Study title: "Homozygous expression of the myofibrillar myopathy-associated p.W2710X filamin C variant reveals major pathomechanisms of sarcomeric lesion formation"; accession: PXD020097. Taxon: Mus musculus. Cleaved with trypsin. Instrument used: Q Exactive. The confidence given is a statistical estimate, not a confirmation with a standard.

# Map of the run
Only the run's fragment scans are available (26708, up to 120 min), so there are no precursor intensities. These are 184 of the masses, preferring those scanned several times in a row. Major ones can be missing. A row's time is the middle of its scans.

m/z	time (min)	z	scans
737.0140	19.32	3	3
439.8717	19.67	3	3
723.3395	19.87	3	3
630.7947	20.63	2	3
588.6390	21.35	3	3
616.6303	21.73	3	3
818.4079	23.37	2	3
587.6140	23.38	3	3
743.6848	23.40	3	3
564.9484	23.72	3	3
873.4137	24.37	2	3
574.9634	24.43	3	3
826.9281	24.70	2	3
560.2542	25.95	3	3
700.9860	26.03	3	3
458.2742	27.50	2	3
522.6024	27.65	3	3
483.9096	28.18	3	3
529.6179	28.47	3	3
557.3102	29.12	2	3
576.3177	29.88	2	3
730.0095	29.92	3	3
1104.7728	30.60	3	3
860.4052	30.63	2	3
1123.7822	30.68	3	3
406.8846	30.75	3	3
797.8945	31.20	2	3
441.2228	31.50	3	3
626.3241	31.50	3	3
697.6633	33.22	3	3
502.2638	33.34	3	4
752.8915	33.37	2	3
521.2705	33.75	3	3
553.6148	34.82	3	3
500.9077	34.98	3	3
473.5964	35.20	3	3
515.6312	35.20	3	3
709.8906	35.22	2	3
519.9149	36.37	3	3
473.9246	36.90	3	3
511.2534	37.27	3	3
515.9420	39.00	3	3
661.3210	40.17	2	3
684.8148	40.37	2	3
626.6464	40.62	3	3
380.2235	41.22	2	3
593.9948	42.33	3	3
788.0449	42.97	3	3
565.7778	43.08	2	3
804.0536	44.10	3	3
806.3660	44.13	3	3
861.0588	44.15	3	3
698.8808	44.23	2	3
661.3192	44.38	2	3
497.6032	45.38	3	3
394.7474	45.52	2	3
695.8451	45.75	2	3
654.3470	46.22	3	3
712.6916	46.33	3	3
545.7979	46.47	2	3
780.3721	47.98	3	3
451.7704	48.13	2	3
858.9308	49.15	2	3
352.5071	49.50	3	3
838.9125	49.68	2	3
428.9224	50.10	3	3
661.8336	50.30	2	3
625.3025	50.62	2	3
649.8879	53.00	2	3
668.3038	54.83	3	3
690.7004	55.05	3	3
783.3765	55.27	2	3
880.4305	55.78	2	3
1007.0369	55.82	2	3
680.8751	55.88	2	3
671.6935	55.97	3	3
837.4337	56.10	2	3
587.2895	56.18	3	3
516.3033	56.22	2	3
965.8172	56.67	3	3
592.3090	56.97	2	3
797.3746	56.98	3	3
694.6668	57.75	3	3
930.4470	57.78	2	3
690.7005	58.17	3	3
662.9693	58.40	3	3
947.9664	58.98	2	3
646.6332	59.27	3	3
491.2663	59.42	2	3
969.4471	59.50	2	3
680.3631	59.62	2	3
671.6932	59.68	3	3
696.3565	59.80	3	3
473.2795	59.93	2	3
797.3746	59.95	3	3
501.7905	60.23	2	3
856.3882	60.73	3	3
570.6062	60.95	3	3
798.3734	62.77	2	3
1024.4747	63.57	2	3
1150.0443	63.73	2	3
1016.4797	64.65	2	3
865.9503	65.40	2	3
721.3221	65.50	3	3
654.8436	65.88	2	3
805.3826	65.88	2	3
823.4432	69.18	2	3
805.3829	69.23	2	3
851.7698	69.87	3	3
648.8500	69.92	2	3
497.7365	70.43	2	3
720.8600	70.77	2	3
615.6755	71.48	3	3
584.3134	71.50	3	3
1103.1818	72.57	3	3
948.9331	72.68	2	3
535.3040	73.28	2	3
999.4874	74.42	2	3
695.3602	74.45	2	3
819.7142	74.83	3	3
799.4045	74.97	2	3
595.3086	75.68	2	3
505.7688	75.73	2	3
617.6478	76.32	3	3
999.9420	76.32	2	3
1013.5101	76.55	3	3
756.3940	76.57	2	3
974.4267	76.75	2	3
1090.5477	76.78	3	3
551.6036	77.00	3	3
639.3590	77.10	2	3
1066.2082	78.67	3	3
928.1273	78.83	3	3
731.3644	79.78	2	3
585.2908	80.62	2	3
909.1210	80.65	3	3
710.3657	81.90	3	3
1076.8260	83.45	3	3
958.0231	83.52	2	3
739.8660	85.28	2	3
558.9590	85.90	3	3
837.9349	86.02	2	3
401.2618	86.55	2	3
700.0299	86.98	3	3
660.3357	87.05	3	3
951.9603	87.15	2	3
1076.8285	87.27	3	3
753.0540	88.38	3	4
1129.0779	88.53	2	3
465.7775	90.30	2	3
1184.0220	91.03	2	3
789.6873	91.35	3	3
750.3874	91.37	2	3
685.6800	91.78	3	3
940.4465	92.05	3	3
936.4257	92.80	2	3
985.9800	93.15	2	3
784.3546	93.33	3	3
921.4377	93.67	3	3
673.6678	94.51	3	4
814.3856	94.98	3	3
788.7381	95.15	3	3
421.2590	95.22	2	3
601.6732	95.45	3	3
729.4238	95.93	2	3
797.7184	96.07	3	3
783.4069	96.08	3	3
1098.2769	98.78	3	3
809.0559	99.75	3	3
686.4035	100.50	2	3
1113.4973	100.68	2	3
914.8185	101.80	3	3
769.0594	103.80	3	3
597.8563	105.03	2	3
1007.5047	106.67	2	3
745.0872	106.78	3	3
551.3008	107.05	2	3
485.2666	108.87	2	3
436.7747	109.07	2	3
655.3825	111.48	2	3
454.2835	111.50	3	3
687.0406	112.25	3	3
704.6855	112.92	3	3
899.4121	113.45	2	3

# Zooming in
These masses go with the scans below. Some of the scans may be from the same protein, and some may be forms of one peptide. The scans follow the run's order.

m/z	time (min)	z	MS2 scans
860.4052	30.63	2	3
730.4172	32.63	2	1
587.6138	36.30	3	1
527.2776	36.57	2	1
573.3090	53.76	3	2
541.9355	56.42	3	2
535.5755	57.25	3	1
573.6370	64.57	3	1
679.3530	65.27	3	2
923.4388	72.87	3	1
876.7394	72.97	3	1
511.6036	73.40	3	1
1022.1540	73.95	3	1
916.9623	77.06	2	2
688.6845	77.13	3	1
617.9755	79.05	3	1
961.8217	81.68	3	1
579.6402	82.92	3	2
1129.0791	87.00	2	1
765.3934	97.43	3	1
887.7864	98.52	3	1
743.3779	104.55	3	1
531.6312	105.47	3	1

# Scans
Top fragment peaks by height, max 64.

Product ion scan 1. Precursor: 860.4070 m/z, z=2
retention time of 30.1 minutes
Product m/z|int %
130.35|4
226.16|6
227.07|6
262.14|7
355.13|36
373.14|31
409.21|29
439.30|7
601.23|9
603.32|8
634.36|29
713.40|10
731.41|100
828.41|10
Sequence: EDQVM(+15.99)QQNPPKFDK [0.90]
Annotation: internal PK = 226.16, b_2-H2O = 227.07, y_2 = 262.14, b_3-H2O = 355.13, b_3 = 373.14, y_3 = 409.21, b_5-H2O = 601.23, y_5 = 634.36, y_6-H2O = 713.40, y_6 = 731.41, precursor-CH4SO++ = 828.41

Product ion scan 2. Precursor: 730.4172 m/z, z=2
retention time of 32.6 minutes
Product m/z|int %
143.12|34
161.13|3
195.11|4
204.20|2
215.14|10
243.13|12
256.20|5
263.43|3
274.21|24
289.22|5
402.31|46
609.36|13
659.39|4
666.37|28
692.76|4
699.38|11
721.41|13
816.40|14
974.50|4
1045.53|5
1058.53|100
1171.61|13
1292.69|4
Sequence: LEAQTRPFDLKK(+14.02) [0.40]
Annotation: y_1-H2O = 143.12, y_1 = 161.13, a_2 = 215.14, b_2 = 243.13, y_2 = 289.22, y_3 = 402.31, y_10++ = 609.36, b_6 = 699.38, precursor-H2O++ = 721.41, b_9 = 1058.53, b_10 = 1171.61

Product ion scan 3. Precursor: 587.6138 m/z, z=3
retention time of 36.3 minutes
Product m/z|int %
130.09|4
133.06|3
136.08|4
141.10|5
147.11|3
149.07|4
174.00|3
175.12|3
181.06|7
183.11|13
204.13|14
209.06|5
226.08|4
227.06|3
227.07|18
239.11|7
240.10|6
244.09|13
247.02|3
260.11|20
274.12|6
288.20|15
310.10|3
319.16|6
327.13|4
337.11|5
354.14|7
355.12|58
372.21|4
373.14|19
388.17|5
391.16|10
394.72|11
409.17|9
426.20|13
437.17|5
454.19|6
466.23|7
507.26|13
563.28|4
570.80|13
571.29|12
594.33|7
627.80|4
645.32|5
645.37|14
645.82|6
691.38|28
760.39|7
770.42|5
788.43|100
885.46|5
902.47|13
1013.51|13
Sequence: EDQVMQQNPPKFD(+57.02)K [0.50]; else EDQVMQQNPPKFDK(+57.02) [0.20]
Positional isomers that this scan does not fully resolve.
Annotation (best match): y_1-NH3 = 130.09, y_1 = 147.11, b_2-H2O = 227.07, internal DQ = 244.09, internal MQ = 260.11, y_2 = 319.16, b_3-H2O = 355.12, b_3 = 373.14, internal MQQ = 388.17, y_6++ = 394.72, b_4-H2O = 454.19, y_3 = 466.23, y_8-NH3++ = 507.26, y_9-H2O++ = 570.80, y_9-NH3++ = 571.29, y_4 = 594.33, y_10++ = 645.32, y_10++ 13C = 645.82, y_5 = 691.38, y_6-H2O = 770.42, y_6 = 788.43, y_7 = 902.47, y_8-NH3 = 1013.51

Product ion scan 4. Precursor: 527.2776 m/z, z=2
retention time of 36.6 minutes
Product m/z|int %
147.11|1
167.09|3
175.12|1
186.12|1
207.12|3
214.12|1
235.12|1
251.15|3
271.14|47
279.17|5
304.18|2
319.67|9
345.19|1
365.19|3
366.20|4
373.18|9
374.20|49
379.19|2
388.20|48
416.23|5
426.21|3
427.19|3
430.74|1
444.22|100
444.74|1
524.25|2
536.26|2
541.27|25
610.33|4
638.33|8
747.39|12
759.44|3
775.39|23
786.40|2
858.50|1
Sequence: RSEAPPHIF [0.99]
Annotation: internal PH-CO = 207.12, internal PH = 235.12, internal HI = 251.15, b_5++ = 271.14, y_2 = 279.17, b_6++ = 319.67, a_3 = 345.19, b_3 = 373.18, b_7-H2O++ = 379.19, b_7++ = 388.20, y_3 = 416.23, b_4-H2O = 426.21, b_4-NH3 = 427.19, b_4 = 444.22, b_8++ = 444.74, b_5-NH3 = 524.25, b_5 = 541.27, y_5 = 610.33, b_6 = 638.33, a_7 = 747.39, b_7 = 775.39

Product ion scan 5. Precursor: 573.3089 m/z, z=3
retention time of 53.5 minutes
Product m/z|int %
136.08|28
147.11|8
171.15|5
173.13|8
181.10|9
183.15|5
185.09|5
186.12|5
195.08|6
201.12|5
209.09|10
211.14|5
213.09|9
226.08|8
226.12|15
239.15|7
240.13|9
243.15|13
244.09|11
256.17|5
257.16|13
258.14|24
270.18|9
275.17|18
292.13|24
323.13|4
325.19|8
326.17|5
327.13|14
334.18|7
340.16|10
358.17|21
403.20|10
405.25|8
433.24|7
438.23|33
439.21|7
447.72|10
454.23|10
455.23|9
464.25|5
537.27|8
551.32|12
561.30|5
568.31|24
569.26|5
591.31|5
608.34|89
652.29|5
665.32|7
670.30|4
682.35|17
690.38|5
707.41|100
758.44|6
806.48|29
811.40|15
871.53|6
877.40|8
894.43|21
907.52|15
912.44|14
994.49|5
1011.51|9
Sequence: NKDPLNETVVGLYQK [0.99]
Annotation: immonium Y = 136.08, y_1 = 147.11, internal TV-CO = 173.13, internal PL-CO = 183.15, internal DP-CO = 185.09, internal TV = 201.12, internal PL = 211.14, internal DP = 213.09, internal NE-H2O = 226.08, b_2-NH3 = 226.12, b_2 = 243.15, internal NE = 244.09, internal VVG = 256.17, y_2-H2O = 257.16, y_2-NH3 = 258.14, internal VGL = 270.18, y_2 = 275.17, internal YQ = 292.13, internal PLN = 325.19, internal DPL = 326.17, internal GLY = 334.18, b_3-H2O = 340.16, b_3 = 358.17, internal VGLY = 433.24, y_3 = 438.23, b_8-H2O++ = 447.72, internal PLNE = 454.23, b_4 = 455.23, y_4 = 551.32, b_5 = 568.31, y_5-NH3 = 591.31, y_5 = 608.34, b_6-NH3 = 665.32, b_6 = 682.35, y_6-NH3 = 690.38, y_6 = 707.41, y_7 = 806.48, b_7 = 811.40, b_8-H2O = 894.43, y_8 = 907.52, b_8 = 912.44, b_9-NH3 = 994.49, b_9 = 1011.51

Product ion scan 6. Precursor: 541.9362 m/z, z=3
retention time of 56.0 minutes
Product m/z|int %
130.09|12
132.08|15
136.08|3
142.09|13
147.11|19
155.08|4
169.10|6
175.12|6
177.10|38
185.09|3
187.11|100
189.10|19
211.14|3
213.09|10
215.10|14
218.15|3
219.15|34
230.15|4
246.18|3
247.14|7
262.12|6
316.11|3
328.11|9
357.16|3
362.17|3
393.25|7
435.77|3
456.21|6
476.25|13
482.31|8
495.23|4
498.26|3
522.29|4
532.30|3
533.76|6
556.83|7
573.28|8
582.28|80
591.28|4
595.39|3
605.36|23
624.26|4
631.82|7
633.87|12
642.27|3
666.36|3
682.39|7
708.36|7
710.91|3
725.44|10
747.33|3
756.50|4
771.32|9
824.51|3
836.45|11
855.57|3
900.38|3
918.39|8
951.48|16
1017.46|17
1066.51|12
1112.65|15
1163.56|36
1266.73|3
Sequence: DVFVPDDKE(+57.02)EFVK [0.80]; else DVFVPDDKEE(+57.02)FVK [0.05]
Positional isomers that this scan does not fully resolve.
Annotation (best match): y_1-NH3 = 130.09, y_1 = 147.11, internal PD-CO = 185.09, a_2 = 187.11, internal PD = 213.09, b_2 = 215.10, internal VF-CO = 219.15, y_2 = 246.18, internal VF = 247.14, internal E(+57.02)E = 316.11, internal PDD = 328.11, b_3 = 362.17, y_3 = 393.25, internal PDDK = 456.21, y_7++ = 476.25, y_4 = 522.29, y_8++ = 533.76, y_9-H2O++ = 573.28, y_9++ = 582.28, internal KE(+57.02)EF = 591.28, y_10++ = 631.82, internal PDDKE(+57.02) = 642.27, y_5 = 708.36, internal PDDKE(+57.02)E = 771.32, y_6 = 836.45, y_7 = 951.48, y_8 = 1066.51, y_9 = 1163.56

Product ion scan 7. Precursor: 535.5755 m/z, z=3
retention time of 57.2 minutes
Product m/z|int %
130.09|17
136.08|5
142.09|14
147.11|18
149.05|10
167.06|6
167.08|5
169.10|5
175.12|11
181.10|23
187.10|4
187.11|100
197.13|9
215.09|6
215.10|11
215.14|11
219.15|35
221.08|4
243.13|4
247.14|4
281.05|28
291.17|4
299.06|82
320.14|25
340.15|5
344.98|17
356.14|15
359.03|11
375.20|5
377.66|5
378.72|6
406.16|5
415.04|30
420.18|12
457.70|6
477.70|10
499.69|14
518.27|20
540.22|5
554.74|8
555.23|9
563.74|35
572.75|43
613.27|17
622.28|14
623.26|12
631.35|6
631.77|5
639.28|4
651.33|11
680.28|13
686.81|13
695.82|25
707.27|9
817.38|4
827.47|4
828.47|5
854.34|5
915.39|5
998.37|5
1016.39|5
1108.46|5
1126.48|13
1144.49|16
Sequence: DVFVPDDKEEFVK plus a calcium ion in place of two protons (+37.947 Da), site not determined [0.90]
Annotation: y_1-NH3 = 130.09, y_1 = 147.11, a_2 = 187.11, y_3++ = 197.13, b_2 = 215.10, internal VF-CO = 219.15, internal VF = 247.14, internal EEF = 406.16, y_7-H2O++ = 457.70, b_8++ = 477.70, y_9-H2O++ = 563.74, y_9++ = 572.75, y_10-H2O++ = 613.27, y_10++ = 622.28, y_5 = 651.33, b_11++ = 680.28, y_11-H2O++ = 686.81, y_11++ = 695.82, y_9-H2O = 1126.48, y_9 = 1144.49

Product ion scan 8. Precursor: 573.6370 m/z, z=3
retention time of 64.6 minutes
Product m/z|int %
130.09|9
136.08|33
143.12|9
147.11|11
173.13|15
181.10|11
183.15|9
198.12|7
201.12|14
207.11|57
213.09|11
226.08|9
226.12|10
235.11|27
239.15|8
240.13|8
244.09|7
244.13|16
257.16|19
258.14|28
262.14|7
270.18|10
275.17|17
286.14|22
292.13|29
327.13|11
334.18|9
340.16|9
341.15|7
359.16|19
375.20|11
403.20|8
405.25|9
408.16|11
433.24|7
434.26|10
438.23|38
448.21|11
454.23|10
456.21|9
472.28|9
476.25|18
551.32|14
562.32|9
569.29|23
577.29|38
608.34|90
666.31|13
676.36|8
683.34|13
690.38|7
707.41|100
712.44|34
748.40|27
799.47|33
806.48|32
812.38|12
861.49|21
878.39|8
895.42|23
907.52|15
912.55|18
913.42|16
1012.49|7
Against scan 5, the neutral mass is about 0.98 Da heavier. The peaks in common include that scan's y_1, y_2, y_3, y_4, y_5, y_6, y_7 and y_8. Shifted by that mass: scan 5's b_2 to 244.13, b_3 to 359.16, b_4 to 456.21, b_5 to 569.29, b_6 to 683.34.
Sequence: N(+0.98)KDPLNETVVGLYQK [0.98]
Annotation: y_1-NH3 = 130.09, immonium Y = 136.08, y_1 = 147.11, internal TV-CO = 173.13, internal TV = 201.12, internal DP = 213.09, internal NE-H2O = 226.08, b_2-H2O = 226.12, internal NE = 244.09, b_2 = 244.13, y_2-H2O = 257.16, y_2-NH3 = 258.14, internal VGL = 270.18, y_2 = 275.17, internal YQ = 292.13, internal GLY = 334.18, b_3-H2O = 341.15, b_3 = 359.16, internal VGLY = 433.24, y_3 = 438.23, b_8-H2O++ = 448.21, internal PLNE = 454.23, b_4 = 456.21, y_4 = 551.32, b_5 = 569.29, y_5 = 608.34, b_6-NH3 = 666.31, b_6 = 683.34, y_6-NH3 = 690.38, y_6 = 707.41, y_7 = 806.48, b_7 = 812.38, b_8-H2O = 895.42, y_8 = 907.52, b_8 = 913.42, b_9 = 1012.49

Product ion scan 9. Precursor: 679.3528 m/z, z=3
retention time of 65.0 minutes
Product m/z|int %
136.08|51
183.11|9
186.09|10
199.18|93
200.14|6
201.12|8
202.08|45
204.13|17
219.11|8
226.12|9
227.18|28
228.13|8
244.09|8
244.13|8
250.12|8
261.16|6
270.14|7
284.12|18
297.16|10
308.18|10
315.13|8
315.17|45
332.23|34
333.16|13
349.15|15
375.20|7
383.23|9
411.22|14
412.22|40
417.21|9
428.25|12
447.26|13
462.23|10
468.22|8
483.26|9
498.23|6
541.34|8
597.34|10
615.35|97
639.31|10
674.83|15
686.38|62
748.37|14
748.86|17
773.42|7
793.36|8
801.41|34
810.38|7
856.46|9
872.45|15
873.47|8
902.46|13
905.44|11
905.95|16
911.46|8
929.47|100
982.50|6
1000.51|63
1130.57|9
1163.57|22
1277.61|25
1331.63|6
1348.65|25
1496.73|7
Sequence: LLSNLFANYAGADAPADKGK [0.99]
Annotation: immonium Y = 136.08, internal LS-H2O = 183.11, internal AN = 186.09, a_2 = 199.18, internal NL-CO = 200.14, internal LS = 201.12, internal SN = 202.08, y_2 = 204.13, internal FA = 219.11, b_2 = 227.18, internal NL = 228.13, internal GAD = 244.09, internal DK = 244.13, internal LF = 261.16, internal DAP = 284.12, internal LSN-H2O = 297.16, y_6++ = 308.18, internal AGAD = 315.13, internal LSN = 315.17, y_3 = 332.23, internal FAN = 333.16, internal ANY = 349.15, internal NLF = 375.20, b_4-NH3 = 411.22, internal PADK = 412.22, b_4 = 428.25, y_4 = 447.26, internal SNLF = 462.23, b_5 = 541.34, y_6-H2O = 597.34, y_6 = 615.35, y_13++ = 639.31, y_14++ = 674.83, y_7 = 686.38, y_15++ = 748.37, y_15++ 13C = 748.86, y_8 = 801.41, b_8-NH3 = 856.46, y_9 = 872.45, y_18++ = 905.44, y_18++ 13C = 905.95, y_10-H2O = 911.46, y_10 = 929.47, y_11-H2O = 982.50, y_11 = 1000.51, y_12 = 1163.57, y_13 = 1277.61, y_14-NH3 = 1331.63, y_14 = 1348.65

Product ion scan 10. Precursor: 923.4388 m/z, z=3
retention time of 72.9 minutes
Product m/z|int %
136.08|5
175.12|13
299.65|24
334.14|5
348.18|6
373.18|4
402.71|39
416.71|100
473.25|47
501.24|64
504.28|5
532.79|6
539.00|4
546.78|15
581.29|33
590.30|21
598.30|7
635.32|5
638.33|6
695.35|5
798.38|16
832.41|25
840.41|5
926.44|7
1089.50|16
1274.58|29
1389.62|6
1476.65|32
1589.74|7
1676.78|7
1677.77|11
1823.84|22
Sequence: (+57.02)-RSEAPPHIFSISDNAYQYMLTDR [0.70]
Annotation: immonium Y = 136.08, y_1 = 175.12, b_5++ = 299.65, b_6++ = 348.18, y_3-H2O = 373.18, b_7++ = 416.71, b_8++ = 473.25, b_4 = 501.24, y_4 = 504.28, b_9++ = 546.78, b_10-H2O++ = 581.29, b_10++ = 590.30, b_5 = 598.30, y_5 = 635.32, b_11-NH3++ = 638.33, b_6 = 695.35, y_6 = 798.38, b_7 = 832.41, b_15++ = 840.41, y_7 = 926.44, y_8 = 1089.50, y_10 = 1274.58, y_11 = 1389.62, y_12 = 1476.65, y_13 = 1589.74, y_14 = 1676.78, y_14 13C = 1677.77, y_15 = 1823.84

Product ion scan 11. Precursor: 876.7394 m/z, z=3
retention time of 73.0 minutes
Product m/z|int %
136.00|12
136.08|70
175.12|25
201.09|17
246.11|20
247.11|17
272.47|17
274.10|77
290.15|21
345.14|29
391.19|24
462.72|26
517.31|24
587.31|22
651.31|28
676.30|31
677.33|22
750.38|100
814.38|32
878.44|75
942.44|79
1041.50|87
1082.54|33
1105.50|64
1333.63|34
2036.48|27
Sequence: (+57.02)-SEAPPHIFSISDNAYQYM(+15.99)LTDR [0.25]; else SE(+57.02)APPHIFSISDNAYQYM(+15.99)LTDR [0.10]
Positional isomers that this scan does not fully resolve.
Annotation (best match): immonium Y = 136.08, y_1 = 175.12, internal EA = 201.09, a_2 = 246.11, b_2 = 274.10, y_2 = 290.15, b_3 = 345.14, y_3 = 391.19, y_7-H2O++ = 462.72, y_5-CH4SO = 587.31, y_5 = 651.31, b_6 = 676.30, y_6-CH4SO = 750.38, y_6 = 814.38, y_7-CH4SO = 878.44, y_7 = 942.44, y_8-CH4SO = 1041.50, y_8 = 1105.50

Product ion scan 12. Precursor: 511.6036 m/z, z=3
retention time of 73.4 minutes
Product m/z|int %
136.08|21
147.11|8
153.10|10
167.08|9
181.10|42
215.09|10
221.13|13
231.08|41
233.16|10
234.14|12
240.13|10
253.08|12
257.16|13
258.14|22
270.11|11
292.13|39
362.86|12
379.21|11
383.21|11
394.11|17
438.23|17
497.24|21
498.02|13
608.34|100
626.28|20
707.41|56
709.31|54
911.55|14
Compared with scan 5, the neutral mass is about 185.12 Da lighter. Recurring here: that scan's y_1, y_3, y_5 and y_6. Shifted by that mass: scan 5's b_4 to 270.11 (b_2 here), b_6 to 497.24 (b_4 here), b_7 to 626.28 (b_5 here).
Sequence: (+57.02)-DPLNETVVGLYQK [0.75]
Annotation: immonium Y = 136.08, y_1 = 147.11, y_2-H2O = 257.16, y_2-NH3 = 258.14, b_2 = 270.11, internal YQ = 292.13, y_3 = 438.23, b_4 = 497.24, y_5 = 608.34, b_5 = 626.28, y_6 = 707.41, b_6-H2O = 709.31

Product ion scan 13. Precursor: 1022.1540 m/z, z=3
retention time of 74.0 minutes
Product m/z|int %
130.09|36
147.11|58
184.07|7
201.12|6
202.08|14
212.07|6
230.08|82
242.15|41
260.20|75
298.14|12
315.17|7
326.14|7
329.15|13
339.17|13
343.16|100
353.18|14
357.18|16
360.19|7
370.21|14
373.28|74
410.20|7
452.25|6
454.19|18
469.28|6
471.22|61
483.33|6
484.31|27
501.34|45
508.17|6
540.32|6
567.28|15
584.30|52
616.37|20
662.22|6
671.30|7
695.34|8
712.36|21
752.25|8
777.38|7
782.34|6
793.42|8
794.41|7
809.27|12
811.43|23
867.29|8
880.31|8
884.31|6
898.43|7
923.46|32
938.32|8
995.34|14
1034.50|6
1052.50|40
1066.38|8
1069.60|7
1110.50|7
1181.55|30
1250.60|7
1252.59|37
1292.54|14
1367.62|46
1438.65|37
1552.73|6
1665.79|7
Sequence: NDLQLQVQSETENLMDAEERC(+57.02)EGLIK with an M+2 precursor [0.90]
Annotation: y_1-NH3 = 130.09, y_1 = 147.11, a_2 = 202.08, b_2-H2O = 212.07, b_2 = 230.08, internal LQ = 242.15, y_2 = 260.20, a_3 = 315.17, b_3-NH3 = 326.14, b_3 = 343.16, internal DLQ = 357.18, y_6++ = 360.19, internal QLQ = 370.21, y_3 = 373.28, b_4-NH3 = 454.19, internal QLQV = 469.28, b_4 = 471.22, y_9++ = 567.28, b_5 = 584.30, b_6-NH3 = 695.34, b_6 = 712.36, b_7-H2O = 793.42, b_7-NH3 = 794.41, b_7 = 811.43

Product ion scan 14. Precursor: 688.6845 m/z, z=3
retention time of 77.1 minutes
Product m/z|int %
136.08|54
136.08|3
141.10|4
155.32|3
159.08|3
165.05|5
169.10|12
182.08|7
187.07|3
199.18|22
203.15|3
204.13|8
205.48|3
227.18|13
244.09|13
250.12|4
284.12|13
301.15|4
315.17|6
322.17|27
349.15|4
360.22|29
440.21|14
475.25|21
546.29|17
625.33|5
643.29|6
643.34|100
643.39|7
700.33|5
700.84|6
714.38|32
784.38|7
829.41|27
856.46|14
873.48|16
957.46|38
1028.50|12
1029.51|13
Against scan 9, the neutral mass is about 28.00 Da heavier. The peaks in common include scan 9's b_2 and y_2. Moved by the same mass, divided by the ion's charge: that scan's y_3 to 360.22, y_4 to 475.25, y_6 to 643.34, y_6++ to 322.17, y_7 to 714.38.
Sequence: LLSNLFANYAGADAPADK(+27.99)GK [0.90]
Annotation: immonium Y = 136.08, internal AP-CO = 141.10, internal AD-CO = 159.08, internal AP = 169.10, internal AD = 187.07, a_2 = 199.18, y_2 = 204.13, b_2 = 227.18, internal GAD = 244.09, internal DAP = 284.12, internal LSN = 315.17, y_6++ = 322.17, internal ANY = 349.15, y_3 = 360.22, internal PADK(+27.99) = 440.21, y_4 = 475.25, y_5 = 546.29, y_6-H2O = 625.33, y_6 = 643.34, y_7 = 714.38, y_8 = 829.41, b_8-NH3 = 856.46, b_8 = 873.48, y_10 = 957.46, y_11 = 1028.50, y_11 13C = 1029.51

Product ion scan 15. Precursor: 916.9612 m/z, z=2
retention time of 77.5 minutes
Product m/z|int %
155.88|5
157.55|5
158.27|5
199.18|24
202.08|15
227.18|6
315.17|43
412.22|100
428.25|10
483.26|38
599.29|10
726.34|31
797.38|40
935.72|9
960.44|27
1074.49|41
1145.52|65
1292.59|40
Relative to scan 9, this peptide measures about 203.13 Da lighter. Shared peaks include scan 9's b_2 and b_4. Moved by the same mass: that scan's y_6 to 412.22 (y_4 here), y_7 to 483.26 (y_5 here), y_10 to 726.34 (y_8 here), y_11 to 797.38 (y_9 here), y_12 to 960.44 (y_10 here).
Sequence: LLSNLFANYAGADAPAD(-18.01)K [0.85]
Annotation: a_2 = 199.18, internal SN = 202.08, b_2 = 227.18, y_3 = 315.17, y_4 = 412.22, b_4 = 428.25, y_5 = 483.26, y_8 = 726.34, y_9 = 797.38, y_10 = 960.44, y_11 = 1074.49, y_12 = 1145.52, y_13 = 1292.59

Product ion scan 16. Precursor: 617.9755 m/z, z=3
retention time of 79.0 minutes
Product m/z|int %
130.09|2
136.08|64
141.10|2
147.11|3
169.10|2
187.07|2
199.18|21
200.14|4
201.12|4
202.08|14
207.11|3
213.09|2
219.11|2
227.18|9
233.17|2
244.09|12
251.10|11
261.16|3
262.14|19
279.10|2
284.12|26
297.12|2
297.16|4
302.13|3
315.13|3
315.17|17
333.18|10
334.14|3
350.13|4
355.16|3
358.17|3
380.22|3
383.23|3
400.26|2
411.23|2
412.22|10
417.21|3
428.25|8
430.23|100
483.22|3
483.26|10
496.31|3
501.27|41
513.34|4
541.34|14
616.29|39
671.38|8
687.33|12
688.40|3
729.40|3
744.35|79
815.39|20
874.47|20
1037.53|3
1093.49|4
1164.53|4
Compared with scan 15, this peptide measures about 19.00 Da heavier. The peaks in common include scan 15's b_2 and b_4. Shifted by that mass: scan 15's y_11 to 1093.49, y_12 to 1164.53.
Sequence: LLSNLFAN(+0.98)YAGADAPADK [0.99]
Annotation: y_1-NH3 = 130.09, immonium Y = 136.08, internal AP-CO = 141.10, y_1 = 147.11, internal AP = 169.10, internal AN(+0.98) = 187.07, a_2 = 199.18, internal LS = 201.12, internal SN = 202.08, internal FA = 219.11, b_2 = 227.18, internal LF-CO = 233.17, internal GAD = 244.09, internal N(+0.98)Y-CO = 251.10, internal LF = 261.16, y_2 = 262.14, internal N(+0.98)Y = 279.10, internal DAP = 284.12, internal AGAD = 315.13, y_3-H2O = 315.17, y_3 = 333.18, internal FAN(+0.98) = 334.14, internal AN(+0.98)Y = 350.13, internal ADAP = 355.16, a_4 = 400.26, b_4-NH3 = 411.23, y_4-H2O = 412.22, b_4 = 428.25, y_4 = 430.23, y_5-H2O = 483.26, y_5 = 501.27, a_5 = 513.34, b_5 = 541.34, y_6 = 616.29, b_6-NH3 = 671.38, y_7 = 687.33, b_6 = 688.40, y_8 = 744.35, y_9 = 815.39, b_8 = 874.47, b_9 = 1037.53, y_11 = 1093.49, y_12 = 1164.53

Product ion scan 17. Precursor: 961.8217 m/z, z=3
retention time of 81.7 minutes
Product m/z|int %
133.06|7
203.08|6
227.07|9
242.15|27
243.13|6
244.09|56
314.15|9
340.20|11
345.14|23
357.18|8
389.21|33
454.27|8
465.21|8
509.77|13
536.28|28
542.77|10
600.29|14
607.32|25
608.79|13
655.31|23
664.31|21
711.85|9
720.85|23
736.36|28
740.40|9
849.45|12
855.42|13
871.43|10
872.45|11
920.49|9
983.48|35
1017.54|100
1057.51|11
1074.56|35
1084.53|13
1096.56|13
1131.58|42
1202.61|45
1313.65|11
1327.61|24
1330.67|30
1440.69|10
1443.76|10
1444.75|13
Sequence: DQTPGK(+57.02)GTLEDQIIQANPALEAFGNAK [0.35]; else DQTPGKGTLE(+57.02)DQIIQANPALEAFGNAK [0.35]
Positional isomers that this scan does not fully resolve.
Annotation (best match): b_2-NH3 = 227.07, internal QI = 242.15, internal LE = 243.13, b_2 = 244.09, internal QAN = 314.15, internal PGK(+57.02) = 340.20, b_3 = 345.14, internal DQI = 357.18, y_4 = 389.21, y_5 = 536.28, b_10++ = 542.77, b_11++ = 600.29, y_6 = 607.32, b_12-H2O++ = 655.31, b_12++ = 664.31, b_13-H2O++ = 711.85, b_13++ = 720.85, y_7 = 736.36, y_8 = 849.45, y_9 = 920.49, y_10 = 1017.54, b_20++ = 1074.56, b_10 = 1084.53, y_11 = 1131.58, y_12 = 1202.61, y_13-NH3 = 1313.65, b_12 = 1327.61, y_13 = 1330.67, b_13 = 1440.69, y_14 = 1443.76, y_14 13C = 1444.75

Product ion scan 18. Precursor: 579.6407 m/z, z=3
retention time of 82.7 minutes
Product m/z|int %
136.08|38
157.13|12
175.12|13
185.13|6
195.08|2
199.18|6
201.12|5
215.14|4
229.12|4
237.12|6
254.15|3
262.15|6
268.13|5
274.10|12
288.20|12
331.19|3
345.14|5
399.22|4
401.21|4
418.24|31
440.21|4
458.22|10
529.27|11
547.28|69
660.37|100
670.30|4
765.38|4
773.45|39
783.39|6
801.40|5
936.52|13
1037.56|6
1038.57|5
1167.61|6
Sequence: LASADIETYLLEK(+27.99)SR [0.90]
Annotation: immonium Y = 136.08, a_2 = 157.13, y_1 = 175.12, b_2 = 185.13, internal DI-CO = 201.12, internal DI = 229.12, b_3-H2O = 254.15, y_2 = 262.15, internal SAD = 274.10, internal ASAD = 345.14, y_3-NH3 = 401.21, y_3 = 418.24, b_5-H2O = 440.21, b_5 = 458.22, y_4-H2O = 529.27, y_4 = 547.28, y_5 = 660.37, y_6 = 773.45, b_8-H2O = 783.39, b_8 = 801.40, y_7 = 936.52, y_8 = 1037.56

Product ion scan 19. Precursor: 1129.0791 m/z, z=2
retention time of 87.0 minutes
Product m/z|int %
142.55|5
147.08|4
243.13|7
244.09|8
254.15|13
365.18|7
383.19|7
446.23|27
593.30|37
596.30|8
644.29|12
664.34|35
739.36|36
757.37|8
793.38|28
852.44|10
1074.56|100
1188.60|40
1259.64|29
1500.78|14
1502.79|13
Sequence: unassigned

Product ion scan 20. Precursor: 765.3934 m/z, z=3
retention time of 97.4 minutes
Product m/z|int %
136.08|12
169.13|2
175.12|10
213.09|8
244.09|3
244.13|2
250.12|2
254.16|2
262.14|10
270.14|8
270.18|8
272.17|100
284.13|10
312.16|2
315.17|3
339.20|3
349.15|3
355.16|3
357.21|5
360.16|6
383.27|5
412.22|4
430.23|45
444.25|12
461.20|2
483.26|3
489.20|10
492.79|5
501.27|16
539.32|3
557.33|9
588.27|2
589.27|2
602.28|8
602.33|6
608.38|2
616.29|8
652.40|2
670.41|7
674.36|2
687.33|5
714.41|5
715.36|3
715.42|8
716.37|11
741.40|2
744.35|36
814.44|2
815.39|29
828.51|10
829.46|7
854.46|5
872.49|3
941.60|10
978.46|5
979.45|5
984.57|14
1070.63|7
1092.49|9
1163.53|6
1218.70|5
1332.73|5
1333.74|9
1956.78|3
Against scan 16, this peptide measures about 442.25 Da heavier. Shared peaks include scan 16's y_2, y_4, y_5, y_6, y_7, y_8 and y_9.
Sequence: SSLK(+27.99)LLSNLFANYAGADAPADK [0.90]
Annotation: immonium Y = 136.08, internal GAD = 244.09, y_2-H2O = 244.13, y_2 = 262.14, b_3-H2O = 270.14, internal LK(+27.99) = 270.18, internal DAP = 284.13, y_3-H2O = 315.17, internal SLK(+27.99)-H2O = 339.20, internal ANY = 349.15, internal ADAP = 355.16, internal SLK(+27.99) = 357.21, internal LK(+27.99)L = 383.27, y_4-H2O = 412.22, y_4 = 430.23, b_4 = 444.25, y_5-H2O = 483.26, b_9++ = 492.79, y_5 = 501.27, b_5-H2O = 539.32, b_5 = 557.33, y_6 = 616.29, b_6-H2O = 652.40, b_6 = 670.41, y_7 = 687.33, y_8 = 744.35, y_9 = 815.39, b_8-NH3 = 854.46, y_10 = 978.46, y_10 13C = 979.45, b_9 = 984.57, y_11 = 1092.49, y_12 = 1163.53

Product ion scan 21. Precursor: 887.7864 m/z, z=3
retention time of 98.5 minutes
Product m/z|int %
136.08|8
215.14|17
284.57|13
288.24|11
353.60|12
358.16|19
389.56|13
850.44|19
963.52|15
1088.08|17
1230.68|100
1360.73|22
Sequence: IEDMAMLTFLHEPAVLYNLK(+27.99)ER [0.40]
Annotation: immonium Y = 136.08, a_2 = 215.14, b_3 = 358.16, y_6 = 850.44, y_7 = 963.52, y_10 = 1230.68

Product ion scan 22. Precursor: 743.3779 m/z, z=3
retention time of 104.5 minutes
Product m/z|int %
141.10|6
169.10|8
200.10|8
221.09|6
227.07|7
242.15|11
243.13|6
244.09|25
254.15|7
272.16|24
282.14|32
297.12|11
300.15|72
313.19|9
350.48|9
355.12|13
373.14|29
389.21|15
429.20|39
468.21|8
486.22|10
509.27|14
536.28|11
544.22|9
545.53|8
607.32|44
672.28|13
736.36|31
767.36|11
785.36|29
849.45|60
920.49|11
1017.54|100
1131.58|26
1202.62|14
Sequence: (+27.99)-GTLEDQIIQANPALEAFGNAK [0.85]
Annotation: internal PA-CO = 141.10, internal PA = 169.10, internal QA = 200.10, internal QI = 242.15, internal LE = 243.13, internal DQ = 244.09, a_3 = 272.16, b_3-H2O = 282.14, b_3 = 300.15, internal IQA = 313.19, internal EDQ-H2O = 355.12, internal EDQ = 373.14, y_4 = 389.21, b_4 = 429.20, internal LEDQ = 486.22, y_10++ = 509.27, y_5 = 536.28, b_5 = 544.22, y_6 = 607.32, b_6 = 672.28, y_7 = 736.36, b_7-H2O = 767.36, b_7 = 785.36, y_8 = 849.45, y_9 = 920.49, y_10 = 1017.54, y_11 = 1131.58, y_12 = 1202.62

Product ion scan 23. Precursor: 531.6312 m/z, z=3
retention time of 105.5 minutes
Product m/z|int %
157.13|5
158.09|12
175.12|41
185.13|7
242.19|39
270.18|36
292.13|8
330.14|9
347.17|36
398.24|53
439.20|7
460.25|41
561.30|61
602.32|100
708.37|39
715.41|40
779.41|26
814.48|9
Sequence: (+57.02)-VIQYFAVIAAIGDR [0.75]
Annotation: internal IA-CO = 157.13, y_1-NH3 = 158.09, y_1 = 175.12, internal IA = 185.13, a_2 = 242.19, b_2 = 270.18, internal QY = 292.13, y_3-NH3 = 330.14, y_3 = 347.17, b_3 = 398.24, internal QYF = 439.20, y_4 = 460.25, b_4 = 561.30, y_6 = 602.32, b_5 = 708.37, y_7 = 715.41, b_6 = 779.41, y_8 = 814.48

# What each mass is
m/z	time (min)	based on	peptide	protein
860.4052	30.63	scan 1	EDQVM(+15.99)QQNPPKFDK	Myh7 (or a close relative)
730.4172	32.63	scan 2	LEAQTRPFDLKK(+14.02) (only a guess)	Myh7, if the peptide is right
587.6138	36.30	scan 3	EDQVMQQNPPKFD(+57.02)K (uncertain)	Myh7 (or a close relative), if the peptide is right
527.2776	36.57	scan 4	RSEAPPHIF	Myh7 (or a close relative)
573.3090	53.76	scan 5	NKDPLNETVVGLYQK	Myh7 (or a close relative)
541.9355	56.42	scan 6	DVFVPDDKE(+57.02)EFVK (site uncertain)	Myh7
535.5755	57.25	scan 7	DVFVPDDKEEFVK + a calcium ion in place of two protons (+37.947 Da) (site open)	Myh7
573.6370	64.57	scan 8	N(+0.98)KDPLNETVVGLYQK	Myh7 (or a close relative)
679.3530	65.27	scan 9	LLSNLFANYAGADAPADKGK	Myh7
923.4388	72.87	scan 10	(+57.02)-RSEAPPHIFSISDNAYQYMLTDR (uncertain)	Myh7 (or a close relative), if the peptide is right
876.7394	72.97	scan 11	(+57.02)-SEAPPHIFSISDNAYQYM(+15.99)LTDR (only a guess)	Myh7 (or a close relative), if the peptide is right
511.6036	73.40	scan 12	(+57.02)-DPLNETVVGLYQK (uncertain)	Myh7 (or a close relative), if the peptide is right
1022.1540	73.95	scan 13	NDLQLQVQSETENLMDAEERC(+57.02)EGLIK with an M+2 precursor	a variant or close relative of Myh7
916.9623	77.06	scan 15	LLSNLFANYAGADAPAD(-18.01)K	Myh7
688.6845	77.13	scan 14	LLSNLFANYAGADAPADK(+27.99)GK	Myh7
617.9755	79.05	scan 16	LLSNLFAN(+0.98)YAGADAPADK	Myh7
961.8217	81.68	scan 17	DQTPGK(+57.02)GTLEDQIIQANPALEAFGNAK (only a guess)	Myh7, if the peptide is right
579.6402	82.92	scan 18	LASADIETYLLEK(+27.99)SR	Myh7 (or a close relative)
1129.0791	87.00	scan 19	no label	-
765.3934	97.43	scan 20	SSLK(+27.99)LLSNLFANYAGADAPADK	Myh7
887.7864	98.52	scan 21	IEDMAMLTFLHEPAVLYNLK(+27.99)ER (only a guess)	Myh7 (or a close relative), if the peptide is right
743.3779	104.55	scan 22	(+27.99)-GTLEDQIIQANPALEAFGNAK	Myh7 (or a close relative)
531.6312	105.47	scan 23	(+57.02)-VIQYFAVIAAIGDR (uncertain)	Myh7, if the peptide is right

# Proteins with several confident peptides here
- Scans 1, 4, 5, 6, 7, 8, 9, 13, 14, 15, 16, 18, 20 and 22: 10 peptides of Myosin-7 (Myh7, Q91Z83) or of its close relatives. Scans 2, 3, 10, 11, 12, 17, 21 and 23 may belong here too.